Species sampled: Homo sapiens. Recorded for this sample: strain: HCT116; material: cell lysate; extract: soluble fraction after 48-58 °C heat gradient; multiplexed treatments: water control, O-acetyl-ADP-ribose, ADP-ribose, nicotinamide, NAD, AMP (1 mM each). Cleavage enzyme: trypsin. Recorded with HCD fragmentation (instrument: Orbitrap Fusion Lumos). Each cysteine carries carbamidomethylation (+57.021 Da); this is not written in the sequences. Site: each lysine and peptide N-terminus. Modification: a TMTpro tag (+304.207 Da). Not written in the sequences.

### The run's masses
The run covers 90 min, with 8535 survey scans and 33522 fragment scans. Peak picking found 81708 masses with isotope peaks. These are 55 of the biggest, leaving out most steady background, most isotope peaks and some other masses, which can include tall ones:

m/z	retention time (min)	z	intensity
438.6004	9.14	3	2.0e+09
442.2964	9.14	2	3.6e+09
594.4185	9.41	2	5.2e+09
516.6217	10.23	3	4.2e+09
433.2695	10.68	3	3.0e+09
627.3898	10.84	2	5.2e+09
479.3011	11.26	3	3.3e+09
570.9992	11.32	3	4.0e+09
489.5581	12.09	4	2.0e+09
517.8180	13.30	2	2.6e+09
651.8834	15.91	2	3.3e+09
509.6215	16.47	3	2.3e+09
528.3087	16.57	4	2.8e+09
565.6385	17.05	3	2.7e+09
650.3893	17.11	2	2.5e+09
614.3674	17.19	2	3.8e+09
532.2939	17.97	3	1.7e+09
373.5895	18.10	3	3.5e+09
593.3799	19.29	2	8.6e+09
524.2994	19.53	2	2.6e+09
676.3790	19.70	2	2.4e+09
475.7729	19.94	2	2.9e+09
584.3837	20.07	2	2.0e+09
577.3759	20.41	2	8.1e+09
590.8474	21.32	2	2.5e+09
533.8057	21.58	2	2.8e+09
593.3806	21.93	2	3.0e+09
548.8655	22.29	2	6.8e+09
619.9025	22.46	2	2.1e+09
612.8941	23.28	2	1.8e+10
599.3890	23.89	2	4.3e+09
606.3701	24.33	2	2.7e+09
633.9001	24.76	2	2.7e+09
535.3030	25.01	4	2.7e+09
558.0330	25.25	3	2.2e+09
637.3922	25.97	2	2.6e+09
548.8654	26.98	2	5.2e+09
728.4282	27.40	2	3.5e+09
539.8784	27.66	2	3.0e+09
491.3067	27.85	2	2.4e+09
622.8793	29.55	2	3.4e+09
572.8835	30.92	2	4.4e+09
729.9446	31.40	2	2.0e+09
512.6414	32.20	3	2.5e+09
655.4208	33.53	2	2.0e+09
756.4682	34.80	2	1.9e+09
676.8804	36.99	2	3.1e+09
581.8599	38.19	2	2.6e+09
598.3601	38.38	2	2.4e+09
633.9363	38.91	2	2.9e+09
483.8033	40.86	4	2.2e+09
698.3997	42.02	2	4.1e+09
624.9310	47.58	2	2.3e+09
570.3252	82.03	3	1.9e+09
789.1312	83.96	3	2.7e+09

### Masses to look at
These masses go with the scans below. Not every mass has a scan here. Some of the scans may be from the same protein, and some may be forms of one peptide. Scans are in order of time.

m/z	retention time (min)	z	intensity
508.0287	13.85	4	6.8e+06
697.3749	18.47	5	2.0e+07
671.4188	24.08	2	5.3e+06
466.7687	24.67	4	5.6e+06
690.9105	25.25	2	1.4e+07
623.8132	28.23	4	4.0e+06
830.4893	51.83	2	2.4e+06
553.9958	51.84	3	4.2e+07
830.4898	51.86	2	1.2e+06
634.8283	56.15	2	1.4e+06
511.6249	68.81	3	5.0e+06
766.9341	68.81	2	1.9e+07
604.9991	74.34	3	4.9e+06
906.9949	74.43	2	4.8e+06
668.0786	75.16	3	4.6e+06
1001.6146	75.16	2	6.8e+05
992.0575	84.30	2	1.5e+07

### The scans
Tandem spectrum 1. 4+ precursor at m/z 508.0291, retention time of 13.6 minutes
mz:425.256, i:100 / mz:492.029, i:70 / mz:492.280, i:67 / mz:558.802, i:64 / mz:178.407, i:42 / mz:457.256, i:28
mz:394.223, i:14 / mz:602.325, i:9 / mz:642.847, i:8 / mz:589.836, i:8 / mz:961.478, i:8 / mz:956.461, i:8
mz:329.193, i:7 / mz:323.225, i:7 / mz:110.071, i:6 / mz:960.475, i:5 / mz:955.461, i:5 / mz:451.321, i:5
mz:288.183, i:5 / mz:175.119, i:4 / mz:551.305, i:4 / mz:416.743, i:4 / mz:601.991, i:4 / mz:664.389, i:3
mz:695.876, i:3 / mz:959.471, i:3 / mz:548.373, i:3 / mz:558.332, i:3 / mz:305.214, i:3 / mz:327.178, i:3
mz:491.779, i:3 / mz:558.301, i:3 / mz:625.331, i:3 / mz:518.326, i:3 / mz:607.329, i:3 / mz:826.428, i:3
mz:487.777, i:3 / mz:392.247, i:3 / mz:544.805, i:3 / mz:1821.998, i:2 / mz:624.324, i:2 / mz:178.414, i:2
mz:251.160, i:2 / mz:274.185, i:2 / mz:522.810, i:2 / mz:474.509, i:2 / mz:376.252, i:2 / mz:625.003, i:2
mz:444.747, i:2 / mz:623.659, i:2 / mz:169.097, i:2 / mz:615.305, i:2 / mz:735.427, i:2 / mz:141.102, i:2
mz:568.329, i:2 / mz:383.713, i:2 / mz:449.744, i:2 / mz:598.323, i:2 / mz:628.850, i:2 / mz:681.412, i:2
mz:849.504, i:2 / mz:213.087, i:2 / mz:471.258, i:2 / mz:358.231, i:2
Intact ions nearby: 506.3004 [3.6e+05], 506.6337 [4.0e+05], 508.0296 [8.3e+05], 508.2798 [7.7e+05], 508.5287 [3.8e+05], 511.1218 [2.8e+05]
Marked peaks: 175.12 y1 +R; 329.19 y3 +PG; 457.26 y8^2; 288.18 b2^2 +NR; 394.22 b4^2 +PD; 444.75 b5^2 +T; 558.80 b7^2 +LD; 607.33 b8^2 +P; 642.85 b9^2 +A; 568.33 y5-CH4SO; 615.31 y5-NH3; 681.41 y6-CH4SO; 849.50 y8-CH4SO; 425.26 y8-CH4SO^2; 558.33 b2-NH3; 492.28 b6-H2O^2; 598.32 b8-H2O^2; 492.03 parent-CH4SO^4; 305.21 intact tag
Sequence: NRPDTLDPALM[Oxidation]RPGR (confidence 0.95)

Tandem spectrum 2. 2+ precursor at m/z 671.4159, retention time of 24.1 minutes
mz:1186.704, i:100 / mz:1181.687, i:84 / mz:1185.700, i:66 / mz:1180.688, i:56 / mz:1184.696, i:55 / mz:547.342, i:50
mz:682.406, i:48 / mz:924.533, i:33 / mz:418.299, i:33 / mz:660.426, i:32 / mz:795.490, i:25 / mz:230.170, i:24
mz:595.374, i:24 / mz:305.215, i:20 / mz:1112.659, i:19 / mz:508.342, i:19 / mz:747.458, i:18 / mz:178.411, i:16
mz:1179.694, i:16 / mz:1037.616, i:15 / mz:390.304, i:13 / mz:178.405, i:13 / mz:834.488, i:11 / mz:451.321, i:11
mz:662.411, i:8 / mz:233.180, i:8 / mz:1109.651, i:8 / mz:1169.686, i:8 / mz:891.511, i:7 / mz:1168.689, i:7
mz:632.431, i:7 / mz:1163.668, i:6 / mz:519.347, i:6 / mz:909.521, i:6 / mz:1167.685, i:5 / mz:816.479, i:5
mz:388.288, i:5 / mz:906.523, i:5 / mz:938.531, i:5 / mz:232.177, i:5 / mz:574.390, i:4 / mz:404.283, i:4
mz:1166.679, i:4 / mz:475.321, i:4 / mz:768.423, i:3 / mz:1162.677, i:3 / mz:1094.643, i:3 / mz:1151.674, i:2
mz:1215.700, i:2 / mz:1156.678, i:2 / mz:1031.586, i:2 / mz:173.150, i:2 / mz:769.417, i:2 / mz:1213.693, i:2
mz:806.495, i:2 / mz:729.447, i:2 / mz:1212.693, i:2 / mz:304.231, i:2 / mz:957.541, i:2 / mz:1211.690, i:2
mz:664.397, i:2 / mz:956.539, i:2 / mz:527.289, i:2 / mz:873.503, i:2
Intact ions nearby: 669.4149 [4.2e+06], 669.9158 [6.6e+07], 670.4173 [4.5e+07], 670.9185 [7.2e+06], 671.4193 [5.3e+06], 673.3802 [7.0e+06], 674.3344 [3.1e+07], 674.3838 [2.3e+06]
Marked peaks: 451.32 y1 +K; 508.34 y2 +G; 595.37 y3 +S; 682.41 y4 +S; 795.49 y5 +I; 924.53 y6 +E; 418.30 b1 +L; 547.34 b2 +E; 660.43 b3 +I; 747.46 b4 +S; 834.49 b5 +S; 891.51 b6 +G; 664.40 y4-H2O; 906.52 y6-H2O; 729.45 b4-H2O; 816.48 b5-H2O; 873.50 b6-H2O; 390.30 a1; 519.35 a2; 632.43 a3; 806.50 a5; 662.41 parent-H2O^2; 305.22 intact tag
Sequence: LEISSGK (confidence 0.90); or LELSSGK (confidence 0.10)
Leucine and isoleucine cannot be told apart here.

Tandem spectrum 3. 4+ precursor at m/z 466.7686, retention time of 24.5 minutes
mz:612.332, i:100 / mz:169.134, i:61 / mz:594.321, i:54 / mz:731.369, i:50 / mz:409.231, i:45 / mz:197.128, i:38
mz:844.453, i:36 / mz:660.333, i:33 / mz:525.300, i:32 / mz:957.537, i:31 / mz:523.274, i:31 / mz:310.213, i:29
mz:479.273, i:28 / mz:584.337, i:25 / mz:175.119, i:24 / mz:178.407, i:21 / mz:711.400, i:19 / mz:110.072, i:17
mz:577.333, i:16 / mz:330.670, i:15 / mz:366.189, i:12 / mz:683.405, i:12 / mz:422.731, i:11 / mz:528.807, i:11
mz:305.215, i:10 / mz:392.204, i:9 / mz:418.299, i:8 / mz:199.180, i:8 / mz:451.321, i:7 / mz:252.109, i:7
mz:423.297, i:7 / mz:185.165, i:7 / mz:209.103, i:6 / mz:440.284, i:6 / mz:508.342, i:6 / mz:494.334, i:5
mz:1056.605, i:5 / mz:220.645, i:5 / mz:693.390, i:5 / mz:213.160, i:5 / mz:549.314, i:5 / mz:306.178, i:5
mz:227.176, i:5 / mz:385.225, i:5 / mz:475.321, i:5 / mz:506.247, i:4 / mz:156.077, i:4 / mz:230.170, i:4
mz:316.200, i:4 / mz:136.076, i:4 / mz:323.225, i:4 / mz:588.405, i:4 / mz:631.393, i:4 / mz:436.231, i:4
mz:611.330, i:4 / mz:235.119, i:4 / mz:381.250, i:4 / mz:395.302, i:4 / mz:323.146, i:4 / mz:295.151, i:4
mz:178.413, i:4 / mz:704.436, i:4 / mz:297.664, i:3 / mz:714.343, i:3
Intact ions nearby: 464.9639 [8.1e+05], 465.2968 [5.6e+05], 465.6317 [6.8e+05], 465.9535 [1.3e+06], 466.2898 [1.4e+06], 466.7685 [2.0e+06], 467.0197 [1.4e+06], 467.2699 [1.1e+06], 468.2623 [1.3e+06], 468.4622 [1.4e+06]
Marked peaks: 175.12 y1 +R; 409.23 y3 +PH; 523.27 y4 +N; 660.33 y5 +H; 330.67 y5^2; 731.37 y6 +A; 366.19 y6^2; 844.45 y7 +L; 422.73 y7^2; 957.54 y8 +L; 479.27 y8^2; 1056.61 y9 +V; 528.81 y9^2; 577.33 y10^2 +P; 385.23 y10^3; 525.30 b2 +YG; 612.33 b3 +S; 711.40 b4 +V; 295.15 y2-NH3; 392.20 y3-NH3; 506.25 y4-NH3; 714.34 y6-NH3; 594.32 b3-H2O; 693.39 b4-H2O; 440.28 a1; 584.34 a3; 683.41 a4; 169.13 internal VP-CO; 185.17 internal VL-CO; 197.13 internal VP; 199.18 internal LL-CO; 209.10 internal AH; 213.16 internal VL; 227.18 internal LL; 235.12 internal PH; 252.11 internal HN; 310.21 internal PVL; 323.15 internal AHN; 423.30 internal PVLL; 436.23 internal LAHN; 494.33 internal PVLLA; 631.39 internal PVLLAH; 110.07 imm(H); 136.08 imm(Y); 305.22 intact tag
Sequence: YGSVPVLLAHNPHR (confidence 0.99)

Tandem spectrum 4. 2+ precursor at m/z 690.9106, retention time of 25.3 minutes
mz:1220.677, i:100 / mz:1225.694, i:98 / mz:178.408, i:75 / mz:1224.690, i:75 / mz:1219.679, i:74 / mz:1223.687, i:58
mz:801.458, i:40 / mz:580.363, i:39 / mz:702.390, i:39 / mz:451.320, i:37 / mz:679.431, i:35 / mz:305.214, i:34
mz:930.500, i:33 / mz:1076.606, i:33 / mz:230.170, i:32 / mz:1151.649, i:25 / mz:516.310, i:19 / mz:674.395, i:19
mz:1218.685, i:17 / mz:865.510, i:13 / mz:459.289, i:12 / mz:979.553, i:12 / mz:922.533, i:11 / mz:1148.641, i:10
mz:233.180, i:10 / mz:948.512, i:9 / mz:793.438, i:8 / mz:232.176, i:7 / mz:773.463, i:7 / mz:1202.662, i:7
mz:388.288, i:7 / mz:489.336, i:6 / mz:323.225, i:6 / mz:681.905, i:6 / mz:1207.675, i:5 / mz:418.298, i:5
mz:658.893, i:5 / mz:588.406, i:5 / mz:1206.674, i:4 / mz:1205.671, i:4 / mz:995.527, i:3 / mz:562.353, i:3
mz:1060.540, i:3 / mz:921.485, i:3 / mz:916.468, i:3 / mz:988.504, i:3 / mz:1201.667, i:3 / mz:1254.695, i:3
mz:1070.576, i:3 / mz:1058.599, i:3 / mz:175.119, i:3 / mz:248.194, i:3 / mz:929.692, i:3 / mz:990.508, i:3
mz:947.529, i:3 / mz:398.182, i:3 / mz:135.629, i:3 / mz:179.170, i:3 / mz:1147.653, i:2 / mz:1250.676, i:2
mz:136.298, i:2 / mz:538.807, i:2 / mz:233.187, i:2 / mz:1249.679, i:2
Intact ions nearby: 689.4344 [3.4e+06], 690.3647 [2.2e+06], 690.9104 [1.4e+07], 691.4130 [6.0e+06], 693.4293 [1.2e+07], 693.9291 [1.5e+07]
Marked peaks: 451.32 y1 +K; 580.36 y2 +E; 679.43 y3 +V; 865.51 y4 +W; 922.53 y5 +G; 979.55 y6 +G; 459.29 b2 +PG; 516.31 b3 +G; 702.39 b4 +W; 801.46 b5 +V; 930.50 b6 +E; 562.35 y2-H2O; 674.40 a4; 773.46 a5; 681.91 parent-H2O^2; 305.21 intact tag
Sequence: PGGWVEK (confidence 0.99)

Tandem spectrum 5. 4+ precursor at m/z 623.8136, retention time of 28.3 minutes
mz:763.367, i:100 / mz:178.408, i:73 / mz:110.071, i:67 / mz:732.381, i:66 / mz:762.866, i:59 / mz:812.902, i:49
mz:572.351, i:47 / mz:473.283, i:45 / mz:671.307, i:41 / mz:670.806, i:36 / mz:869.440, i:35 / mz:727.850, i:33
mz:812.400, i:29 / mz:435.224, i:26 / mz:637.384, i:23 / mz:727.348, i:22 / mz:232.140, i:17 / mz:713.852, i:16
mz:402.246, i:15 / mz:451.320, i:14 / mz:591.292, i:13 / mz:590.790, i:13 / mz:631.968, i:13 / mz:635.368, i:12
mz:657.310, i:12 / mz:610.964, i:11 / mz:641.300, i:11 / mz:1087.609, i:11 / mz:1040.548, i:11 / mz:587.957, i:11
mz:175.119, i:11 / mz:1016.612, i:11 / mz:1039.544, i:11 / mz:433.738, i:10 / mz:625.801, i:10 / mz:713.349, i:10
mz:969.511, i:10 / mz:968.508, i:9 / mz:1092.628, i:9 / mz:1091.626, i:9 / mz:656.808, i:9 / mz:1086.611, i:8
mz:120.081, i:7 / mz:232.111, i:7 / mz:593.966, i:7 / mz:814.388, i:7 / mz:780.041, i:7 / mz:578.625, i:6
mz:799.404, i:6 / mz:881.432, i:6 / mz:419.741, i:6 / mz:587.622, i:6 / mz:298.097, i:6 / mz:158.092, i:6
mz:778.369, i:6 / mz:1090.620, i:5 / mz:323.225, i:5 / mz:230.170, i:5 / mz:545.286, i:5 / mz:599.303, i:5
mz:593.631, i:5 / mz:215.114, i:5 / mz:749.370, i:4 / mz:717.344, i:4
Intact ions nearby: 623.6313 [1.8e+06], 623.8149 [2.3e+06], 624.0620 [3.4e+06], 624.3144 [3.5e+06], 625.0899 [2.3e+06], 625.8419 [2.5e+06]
Marked peaks: 175.12 y1 +R; 232.14 y2 +G; 402.25 y4 +GL; 473.28 y5 +A; 572.35 y6 +V; 732.38 y7 +C; 869.44 y8 +H; 435.22 y8^2; 968.51 y9 +V; 1039.54 y10 +A; 433.74 b4^2; 590.79 b7^2 +PGC; 670.81 b8^2 +C; 727.35 b9^2 +I; 762.87 b10^2 +A; 812.40 b11^2 +V; 587.62 b12^3 +H; 158.09 y1-NH3; 215.11 y2-NH3; 298.10 internal HC; 110.07 imm(H); 120.08 imm(F); 587.96 b12^3 M+1; 591.29 b7^2 M+1; 671.31 b8^2 M+1; 727.85 b9^2 M+1; 763.37 b10^2 M+1; 812.90 b11^2 M+1; 969.51 y9 M+1; 1040.55 y10 M+1
Sequence: FREEPGCCIAVHCVAGLGR (confidence 0.99)

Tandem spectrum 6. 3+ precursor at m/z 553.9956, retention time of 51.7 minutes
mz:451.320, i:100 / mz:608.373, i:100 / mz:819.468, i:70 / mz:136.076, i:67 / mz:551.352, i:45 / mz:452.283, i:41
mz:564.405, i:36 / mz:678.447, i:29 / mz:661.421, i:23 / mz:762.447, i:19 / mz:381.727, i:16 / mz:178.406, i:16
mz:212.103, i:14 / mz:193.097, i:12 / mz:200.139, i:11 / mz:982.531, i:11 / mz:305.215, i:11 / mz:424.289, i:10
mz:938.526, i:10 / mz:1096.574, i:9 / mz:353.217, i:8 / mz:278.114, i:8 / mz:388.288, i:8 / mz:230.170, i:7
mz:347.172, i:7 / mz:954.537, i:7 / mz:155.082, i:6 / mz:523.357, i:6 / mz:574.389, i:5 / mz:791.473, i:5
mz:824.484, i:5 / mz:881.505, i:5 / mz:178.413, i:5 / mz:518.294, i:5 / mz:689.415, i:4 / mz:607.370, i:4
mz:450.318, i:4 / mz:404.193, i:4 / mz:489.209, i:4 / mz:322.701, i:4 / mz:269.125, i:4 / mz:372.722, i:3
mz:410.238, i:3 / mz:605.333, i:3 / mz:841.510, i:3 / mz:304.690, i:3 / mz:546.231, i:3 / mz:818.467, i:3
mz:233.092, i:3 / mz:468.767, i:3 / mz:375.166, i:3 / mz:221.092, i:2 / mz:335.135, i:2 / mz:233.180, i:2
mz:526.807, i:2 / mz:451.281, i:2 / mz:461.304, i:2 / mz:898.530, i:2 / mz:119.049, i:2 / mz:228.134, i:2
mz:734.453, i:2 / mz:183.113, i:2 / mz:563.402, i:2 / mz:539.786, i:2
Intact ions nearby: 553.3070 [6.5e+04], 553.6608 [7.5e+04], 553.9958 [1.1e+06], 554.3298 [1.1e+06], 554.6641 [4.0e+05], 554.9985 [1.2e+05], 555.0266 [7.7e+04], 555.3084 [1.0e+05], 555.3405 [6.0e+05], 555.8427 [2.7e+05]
Marked peaks: 451.32 y1 +K; 564.41 y2 +L; 678.45 y3 +N; 841.51 y4 +Y; 898.53 y5 +G; 526.81 y7^2 +PG; 452.28 b1 +F; 551.35 b2 +V; 608.37 b3 +G; 762.45 b5 +PG; 819.47 b6 +G; 982.53 b7 +Y; 1096.57 b8 +N; 661.42 y3-NH3; 824.48 y4-NH3; 881.51 y5-NH3; 938.53 y6-NH3; 518.29 y7-NH3^2; 424.29 a1; 523.36 a2; 734.45 a5; 791.47 a6; 954.54 a7; 155.08 internal GP; 193.10 internal GY-CO; 200.14 internal NL-CO; 212.10 internal GPG; 221.09 internal GY; 228.13 internal NL; 269.13 internal GPGG; 278.11 internal YN; 335.14 internal GYN; 375.17 internal PGGY; 489.21 internal PGGYN; 136.08 imm(Y); 305.22 intact tag
Sequence: FVGPGGYNLK (confidence 0.99)

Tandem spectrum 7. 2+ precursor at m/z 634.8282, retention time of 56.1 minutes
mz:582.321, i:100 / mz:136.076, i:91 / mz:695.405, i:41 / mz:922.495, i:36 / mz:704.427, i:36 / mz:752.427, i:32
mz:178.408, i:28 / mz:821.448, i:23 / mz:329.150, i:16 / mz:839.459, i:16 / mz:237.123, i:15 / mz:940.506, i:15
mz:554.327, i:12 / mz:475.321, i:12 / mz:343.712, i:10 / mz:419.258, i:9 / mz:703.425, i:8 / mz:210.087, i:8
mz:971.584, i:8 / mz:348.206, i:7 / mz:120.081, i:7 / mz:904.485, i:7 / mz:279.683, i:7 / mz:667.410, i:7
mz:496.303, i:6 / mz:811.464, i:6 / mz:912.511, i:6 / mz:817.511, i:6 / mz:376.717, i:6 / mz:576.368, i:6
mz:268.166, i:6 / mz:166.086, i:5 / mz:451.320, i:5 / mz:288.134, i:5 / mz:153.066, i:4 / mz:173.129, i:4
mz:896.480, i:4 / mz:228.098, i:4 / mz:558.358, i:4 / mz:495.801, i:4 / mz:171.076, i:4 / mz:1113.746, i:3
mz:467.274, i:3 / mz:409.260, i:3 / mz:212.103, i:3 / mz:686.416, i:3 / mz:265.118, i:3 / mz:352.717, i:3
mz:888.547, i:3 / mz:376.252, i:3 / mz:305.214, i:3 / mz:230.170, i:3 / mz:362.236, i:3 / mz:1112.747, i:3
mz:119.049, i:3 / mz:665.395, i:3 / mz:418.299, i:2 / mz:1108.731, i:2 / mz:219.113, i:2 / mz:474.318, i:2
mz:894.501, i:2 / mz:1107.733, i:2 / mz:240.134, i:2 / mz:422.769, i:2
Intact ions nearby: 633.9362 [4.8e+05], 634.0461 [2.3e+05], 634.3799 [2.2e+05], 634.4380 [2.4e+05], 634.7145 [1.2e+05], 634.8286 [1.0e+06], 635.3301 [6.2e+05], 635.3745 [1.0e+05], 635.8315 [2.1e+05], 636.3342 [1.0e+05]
Marked peaks: 166.09 y1 +F; 329.15 y2 +Y; 362.24 b1 +G; 419.26 b2 +G; 582.32 b3 +Y; 695.41 b4 +I; 752.43 b5 +G; 839.46 b6 +S; 940.51 b7 +T; 821.45 b6-H2O; 922.50 b7-H2O; 554.33 a3; 667.41 a4; 811.46 a6; 912.51 a7; 237.12 internal TY-CO; 265.12 internal TY; 120.08 imm(F); 136.08 imm(Y); 305.21 intact tag
Sequence: GGYIGSTYF (confidence 0.99)

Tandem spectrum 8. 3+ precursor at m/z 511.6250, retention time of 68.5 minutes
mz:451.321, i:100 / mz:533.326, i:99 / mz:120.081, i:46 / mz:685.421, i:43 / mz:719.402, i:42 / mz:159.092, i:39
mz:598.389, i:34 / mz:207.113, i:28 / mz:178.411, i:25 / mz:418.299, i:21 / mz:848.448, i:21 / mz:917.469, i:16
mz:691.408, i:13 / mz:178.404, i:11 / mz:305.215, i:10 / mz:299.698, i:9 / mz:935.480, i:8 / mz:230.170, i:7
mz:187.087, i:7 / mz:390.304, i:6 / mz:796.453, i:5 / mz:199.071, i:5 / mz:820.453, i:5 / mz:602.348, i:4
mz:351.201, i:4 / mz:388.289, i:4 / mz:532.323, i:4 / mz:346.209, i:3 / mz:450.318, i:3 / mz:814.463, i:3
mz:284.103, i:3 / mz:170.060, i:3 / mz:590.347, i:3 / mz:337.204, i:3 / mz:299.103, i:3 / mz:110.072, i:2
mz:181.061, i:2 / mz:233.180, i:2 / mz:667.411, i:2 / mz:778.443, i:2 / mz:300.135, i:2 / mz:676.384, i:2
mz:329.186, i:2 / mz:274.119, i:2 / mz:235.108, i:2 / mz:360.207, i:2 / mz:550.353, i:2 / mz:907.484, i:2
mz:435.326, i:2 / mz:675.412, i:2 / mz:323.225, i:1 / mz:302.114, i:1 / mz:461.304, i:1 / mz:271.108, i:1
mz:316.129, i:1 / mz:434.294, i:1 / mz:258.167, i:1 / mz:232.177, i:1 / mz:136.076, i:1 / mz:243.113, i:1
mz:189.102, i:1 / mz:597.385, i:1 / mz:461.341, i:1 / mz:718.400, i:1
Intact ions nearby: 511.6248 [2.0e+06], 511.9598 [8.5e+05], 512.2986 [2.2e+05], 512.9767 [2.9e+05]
Marked peaks: 451.32 y1 +K; 598.39 y2 +F; 299.70 y2^2; 685.42 y3 +S; 814.46 y4 +E; 418.30 b1 +L; 533.33 b2 +D; 719.40 b3 +W; 848.45 b4 +E; 935.48 b5 +S; 434.29 y1-NH3; 667.41 y3-H2O; 796.45 y4-H2O; 917.47 b5-H2O; 390.30 a1; 691.41 a3; 820.45 a4; 907.48 a5; 207.11 internal SF-CO; 235.11 internal SF; 274.12 internal DW-CO; 302.11 internal DW; 316.13 internal WE; 120.08 imm(F); 159.09 imm(W); 305.22 intact tag
Sequence: LDWESFK (confidence 0.99)

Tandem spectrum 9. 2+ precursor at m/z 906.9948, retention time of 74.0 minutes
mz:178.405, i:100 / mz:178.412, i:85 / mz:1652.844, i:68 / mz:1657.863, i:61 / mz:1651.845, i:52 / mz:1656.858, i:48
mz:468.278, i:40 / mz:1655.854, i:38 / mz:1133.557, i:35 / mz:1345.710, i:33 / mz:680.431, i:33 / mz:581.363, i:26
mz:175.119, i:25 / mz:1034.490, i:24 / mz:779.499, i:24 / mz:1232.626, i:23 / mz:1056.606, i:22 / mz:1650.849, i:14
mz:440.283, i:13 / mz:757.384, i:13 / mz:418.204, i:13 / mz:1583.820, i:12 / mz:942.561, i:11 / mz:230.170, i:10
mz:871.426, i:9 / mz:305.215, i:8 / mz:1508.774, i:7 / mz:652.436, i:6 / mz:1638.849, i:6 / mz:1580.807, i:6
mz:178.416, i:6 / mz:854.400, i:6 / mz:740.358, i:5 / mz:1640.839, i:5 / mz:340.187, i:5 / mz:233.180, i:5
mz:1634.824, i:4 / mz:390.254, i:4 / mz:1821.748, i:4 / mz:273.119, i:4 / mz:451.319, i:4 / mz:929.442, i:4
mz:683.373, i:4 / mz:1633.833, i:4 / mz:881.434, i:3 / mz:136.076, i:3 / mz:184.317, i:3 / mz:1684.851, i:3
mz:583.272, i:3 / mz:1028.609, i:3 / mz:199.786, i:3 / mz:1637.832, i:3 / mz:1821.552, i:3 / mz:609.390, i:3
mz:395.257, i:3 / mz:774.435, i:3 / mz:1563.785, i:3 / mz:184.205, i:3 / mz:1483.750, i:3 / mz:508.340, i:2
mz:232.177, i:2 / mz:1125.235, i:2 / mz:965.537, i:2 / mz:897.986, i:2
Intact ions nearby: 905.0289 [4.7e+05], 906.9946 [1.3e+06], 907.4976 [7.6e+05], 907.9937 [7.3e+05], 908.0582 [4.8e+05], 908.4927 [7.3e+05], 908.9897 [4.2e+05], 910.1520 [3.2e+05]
Marked peaks: 175.12 y1 +R; 418.20 y3 +QD; 757.38 y6 +PLE; 871.43 y7 +N; 1034.49 y8 +Y; 1133.56 y9 +V; 1232.63 y10 +V; 1345.71 y11 +L; 468.28 b1 +Y; 581.36 b2 +L; 680.43 b3 +V; 779.50 b4 +V; 942.56 b5 +Y; 1056.61 b6 +N; 273.12 y2-NH3; 740.36 y6-NH3; 854.40 y7-NH3; 440.28 a1; 652.44 a3; 1028.61 a6; 897.99 parent-H2O^2; 340.19 internal PLE; 583.27 internal PLEQD; 136.08 imm(Y); 305.22 intact tag
Sequence: YLVVYNPLEQDR (confidence 0.99)

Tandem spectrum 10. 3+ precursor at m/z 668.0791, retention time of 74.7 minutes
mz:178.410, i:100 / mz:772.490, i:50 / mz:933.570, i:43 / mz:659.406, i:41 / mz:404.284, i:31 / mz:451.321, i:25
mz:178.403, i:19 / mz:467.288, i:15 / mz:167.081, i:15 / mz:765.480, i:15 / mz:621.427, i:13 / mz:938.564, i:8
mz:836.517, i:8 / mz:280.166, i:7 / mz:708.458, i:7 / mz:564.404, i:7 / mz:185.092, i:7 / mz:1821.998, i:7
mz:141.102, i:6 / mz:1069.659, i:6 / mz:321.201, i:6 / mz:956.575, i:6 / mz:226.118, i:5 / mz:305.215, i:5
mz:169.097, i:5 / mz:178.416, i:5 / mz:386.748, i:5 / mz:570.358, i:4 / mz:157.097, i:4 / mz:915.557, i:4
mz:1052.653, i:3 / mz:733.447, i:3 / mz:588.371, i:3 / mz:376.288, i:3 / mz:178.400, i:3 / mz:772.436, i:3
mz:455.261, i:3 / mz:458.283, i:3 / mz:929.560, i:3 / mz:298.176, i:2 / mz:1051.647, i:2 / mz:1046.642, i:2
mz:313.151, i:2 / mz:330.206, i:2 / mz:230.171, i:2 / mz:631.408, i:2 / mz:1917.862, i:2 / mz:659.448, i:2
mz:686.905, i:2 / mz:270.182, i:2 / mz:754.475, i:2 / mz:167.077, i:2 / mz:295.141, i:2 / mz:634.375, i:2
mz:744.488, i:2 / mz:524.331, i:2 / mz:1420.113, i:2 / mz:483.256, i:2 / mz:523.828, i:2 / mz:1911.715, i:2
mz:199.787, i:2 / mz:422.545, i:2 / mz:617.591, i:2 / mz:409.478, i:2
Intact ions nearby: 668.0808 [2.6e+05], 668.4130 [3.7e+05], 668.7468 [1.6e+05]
Marked peaks: 451.32 y1 +K; 564.40 y2 +L; 621.43 y3 +G; 708.46 y4 +S; 765.48 y5 +G; 836.52 y6 +A; 933.57 y7 +P; 467.29 y7^2; 523.83 y8^2 +L; 404.28 b1 +V; 588.37 b3 +PS; 659.41 b4 +A; 772.49 b5 +L; 956.58 b7 +PS; 1069.66 b8 +L; 915.56 y7-H2O; 458.28 y7-H2O^2; 570.36 b3-H2O; 754.48 b5-H2O; 938.56 b7-H2O; 1051.65 b8-H2O; 376.29 a1; 631.41 a4; 141.10 internal PA-CO; 157.10 internal PS-CO; 167.08 internal PS-H2O; 169.10 internal PA; 185.09 internal PS; 226.12 internal PAG; 280.17 internal LPS-H2O; 298.18 internal LPS; 313.15 internal PAGS; 483.26 internal PAGSGL; 305.22 intact tag; 524.33 y8^2 M+1
Sequence: VPSALPSLPAGSGLK (confidence 0.99)

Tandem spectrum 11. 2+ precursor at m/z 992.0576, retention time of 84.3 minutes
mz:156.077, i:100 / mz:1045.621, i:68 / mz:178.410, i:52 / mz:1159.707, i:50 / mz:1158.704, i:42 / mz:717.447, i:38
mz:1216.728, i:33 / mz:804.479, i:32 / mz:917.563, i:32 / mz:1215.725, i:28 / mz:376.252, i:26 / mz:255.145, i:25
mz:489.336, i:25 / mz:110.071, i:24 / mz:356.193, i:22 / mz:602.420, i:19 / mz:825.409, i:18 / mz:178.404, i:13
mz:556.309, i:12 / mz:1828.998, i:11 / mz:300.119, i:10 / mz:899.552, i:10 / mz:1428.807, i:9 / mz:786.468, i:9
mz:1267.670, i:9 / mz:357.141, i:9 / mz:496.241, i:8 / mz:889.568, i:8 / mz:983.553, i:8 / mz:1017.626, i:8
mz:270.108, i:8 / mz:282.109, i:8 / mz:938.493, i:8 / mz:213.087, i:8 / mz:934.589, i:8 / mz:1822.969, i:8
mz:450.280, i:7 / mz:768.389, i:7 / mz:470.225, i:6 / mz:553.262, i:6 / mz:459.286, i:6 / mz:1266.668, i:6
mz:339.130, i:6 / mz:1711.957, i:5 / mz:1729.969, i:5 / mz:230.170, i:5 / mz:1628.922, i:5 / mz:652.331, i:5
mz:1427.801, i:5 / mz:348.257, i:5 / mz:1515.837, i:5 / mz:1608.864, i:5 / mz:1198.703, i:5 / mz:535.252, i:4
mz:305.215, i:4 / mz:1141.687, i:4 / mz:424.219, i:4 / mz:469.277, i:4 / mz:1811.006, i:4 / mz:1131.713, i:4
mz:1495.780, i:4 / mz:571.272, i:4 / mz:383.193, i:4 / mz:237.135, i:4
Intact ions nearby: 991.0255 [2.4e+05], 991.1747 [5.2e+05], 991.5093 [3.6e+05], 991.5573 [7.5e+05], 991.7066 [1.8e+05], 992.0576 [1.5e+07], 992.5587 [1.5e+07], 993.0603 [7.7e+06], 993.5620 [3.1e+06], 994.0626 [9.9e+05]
Marked peaks: 156.08 y1 +H; 255.15 y2 +V; 356.19 y3 +T; 469.28 y4 +L; 556.31 y5 +S; 768.39 y7 +PD; 825.41 y8 +G; 938.49 y9 +L; 1266.67 y12 +SLQ; 376.25 b1 +A; 489.34 b2 +L; 602.42 b3 +L; 717.45 b4 +D; 804.48 b5 +S; 917.56 b6 +L; 1045.62 b7 +Q; 1158.70 b8 +L; 1215.73 b9 +G; 1427.80 b11 +PD; 237.14 y2-H2O; 786.47 b5-H2O; 899.55 b6-H2O; 1141.69 b8-NH3; 1198.70 b9-NH3; 1711.96 b14-NH3; 1811.01 b15-NH3; 348.26 a1; 889.57 a6; 1017.63 a7; 983.55 parent-NH3^2; 213.09 internal PD; 270.11 internal GPD; 282.11 internal PDS-H2O; 300.12 internal PDS; 357.14 internal GPDS; 383.19 internal LGPD; 110.07 imm(H); 305.22 intact tag; 1159.71 b8 M+1; 1216.73 b9 M+1
Sequence: ALLDSLQLGPDSLTVH (confidence 0.99)

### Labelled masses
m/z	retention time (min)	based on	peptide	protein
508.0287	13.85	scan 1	NRPDTLDPALM[Oxidation]RPGR	PSMC2
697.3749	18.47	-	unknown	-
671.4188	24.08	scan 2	LEISSGK	PNPT1 (or a close relative)
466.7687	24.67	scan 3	YGSVPVLLAHNPHR	GANAB
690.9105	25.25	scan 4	PGGWVEK	ATP1A1 (or a close relative)
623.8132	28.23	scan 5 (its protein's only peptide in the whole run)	FREEPGCCIAVHCVAGLGR	PTP4A1 (rests on one peptide)
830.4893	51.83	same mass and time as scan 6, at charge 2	FVGPGGYNLK	PNPT1
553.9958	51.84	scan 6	FVGPGGYNLK	PNPT1
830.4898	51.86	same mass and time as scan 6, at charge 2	FVGPGGYNLK	PNPT1
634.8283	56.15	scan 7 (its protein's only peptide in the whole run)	GGYIGSTYF	UBE2M (rests on one peptide)
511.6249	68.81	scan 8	LDWESFK	CFDP1
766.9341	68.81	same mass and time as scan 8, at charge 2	LDWESFK	CFDP1
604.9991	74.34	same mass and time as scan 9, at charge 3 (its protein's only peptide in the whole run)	YLVVYNPLEQDR	MAN2A1 (rests on one peptide)
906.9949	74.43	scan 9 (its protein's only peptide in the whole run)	YLVVYNPLEQDR	MAN2A1 (rests on one peptide)
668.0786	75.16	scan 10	VPSALPSLPAGSGLK	CFDP1
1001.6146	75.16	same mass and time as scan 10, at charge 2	VPSALPSLPAGSGLK	CFDP1
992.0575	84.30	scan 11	ALLDSLQLGPDSLTVH	GANAB

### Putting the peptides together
- Scans 2 and 6: 2 peptides of Polyribonucleotide nucleotidyltransferase 1, mitochondrial (PNPT1, Q8TCS8). These scans cover residues 56-62 and 620-629 of its 783 residues. 1 of the peptides could also come from a close relative.
- Scans 3 and 11: 2 peptides of Neutral alpha-glucosidase AB (GANAB, Q14697). These scans cover residues 62-77 and 296-309 of its 944 residues.
- Scans 8 and 10: 2 peptides of Craniofacial development protein 1 (CFDP1, Q9UEE9). These scans cover residues 205-219 and 246-252 of its 299 residues.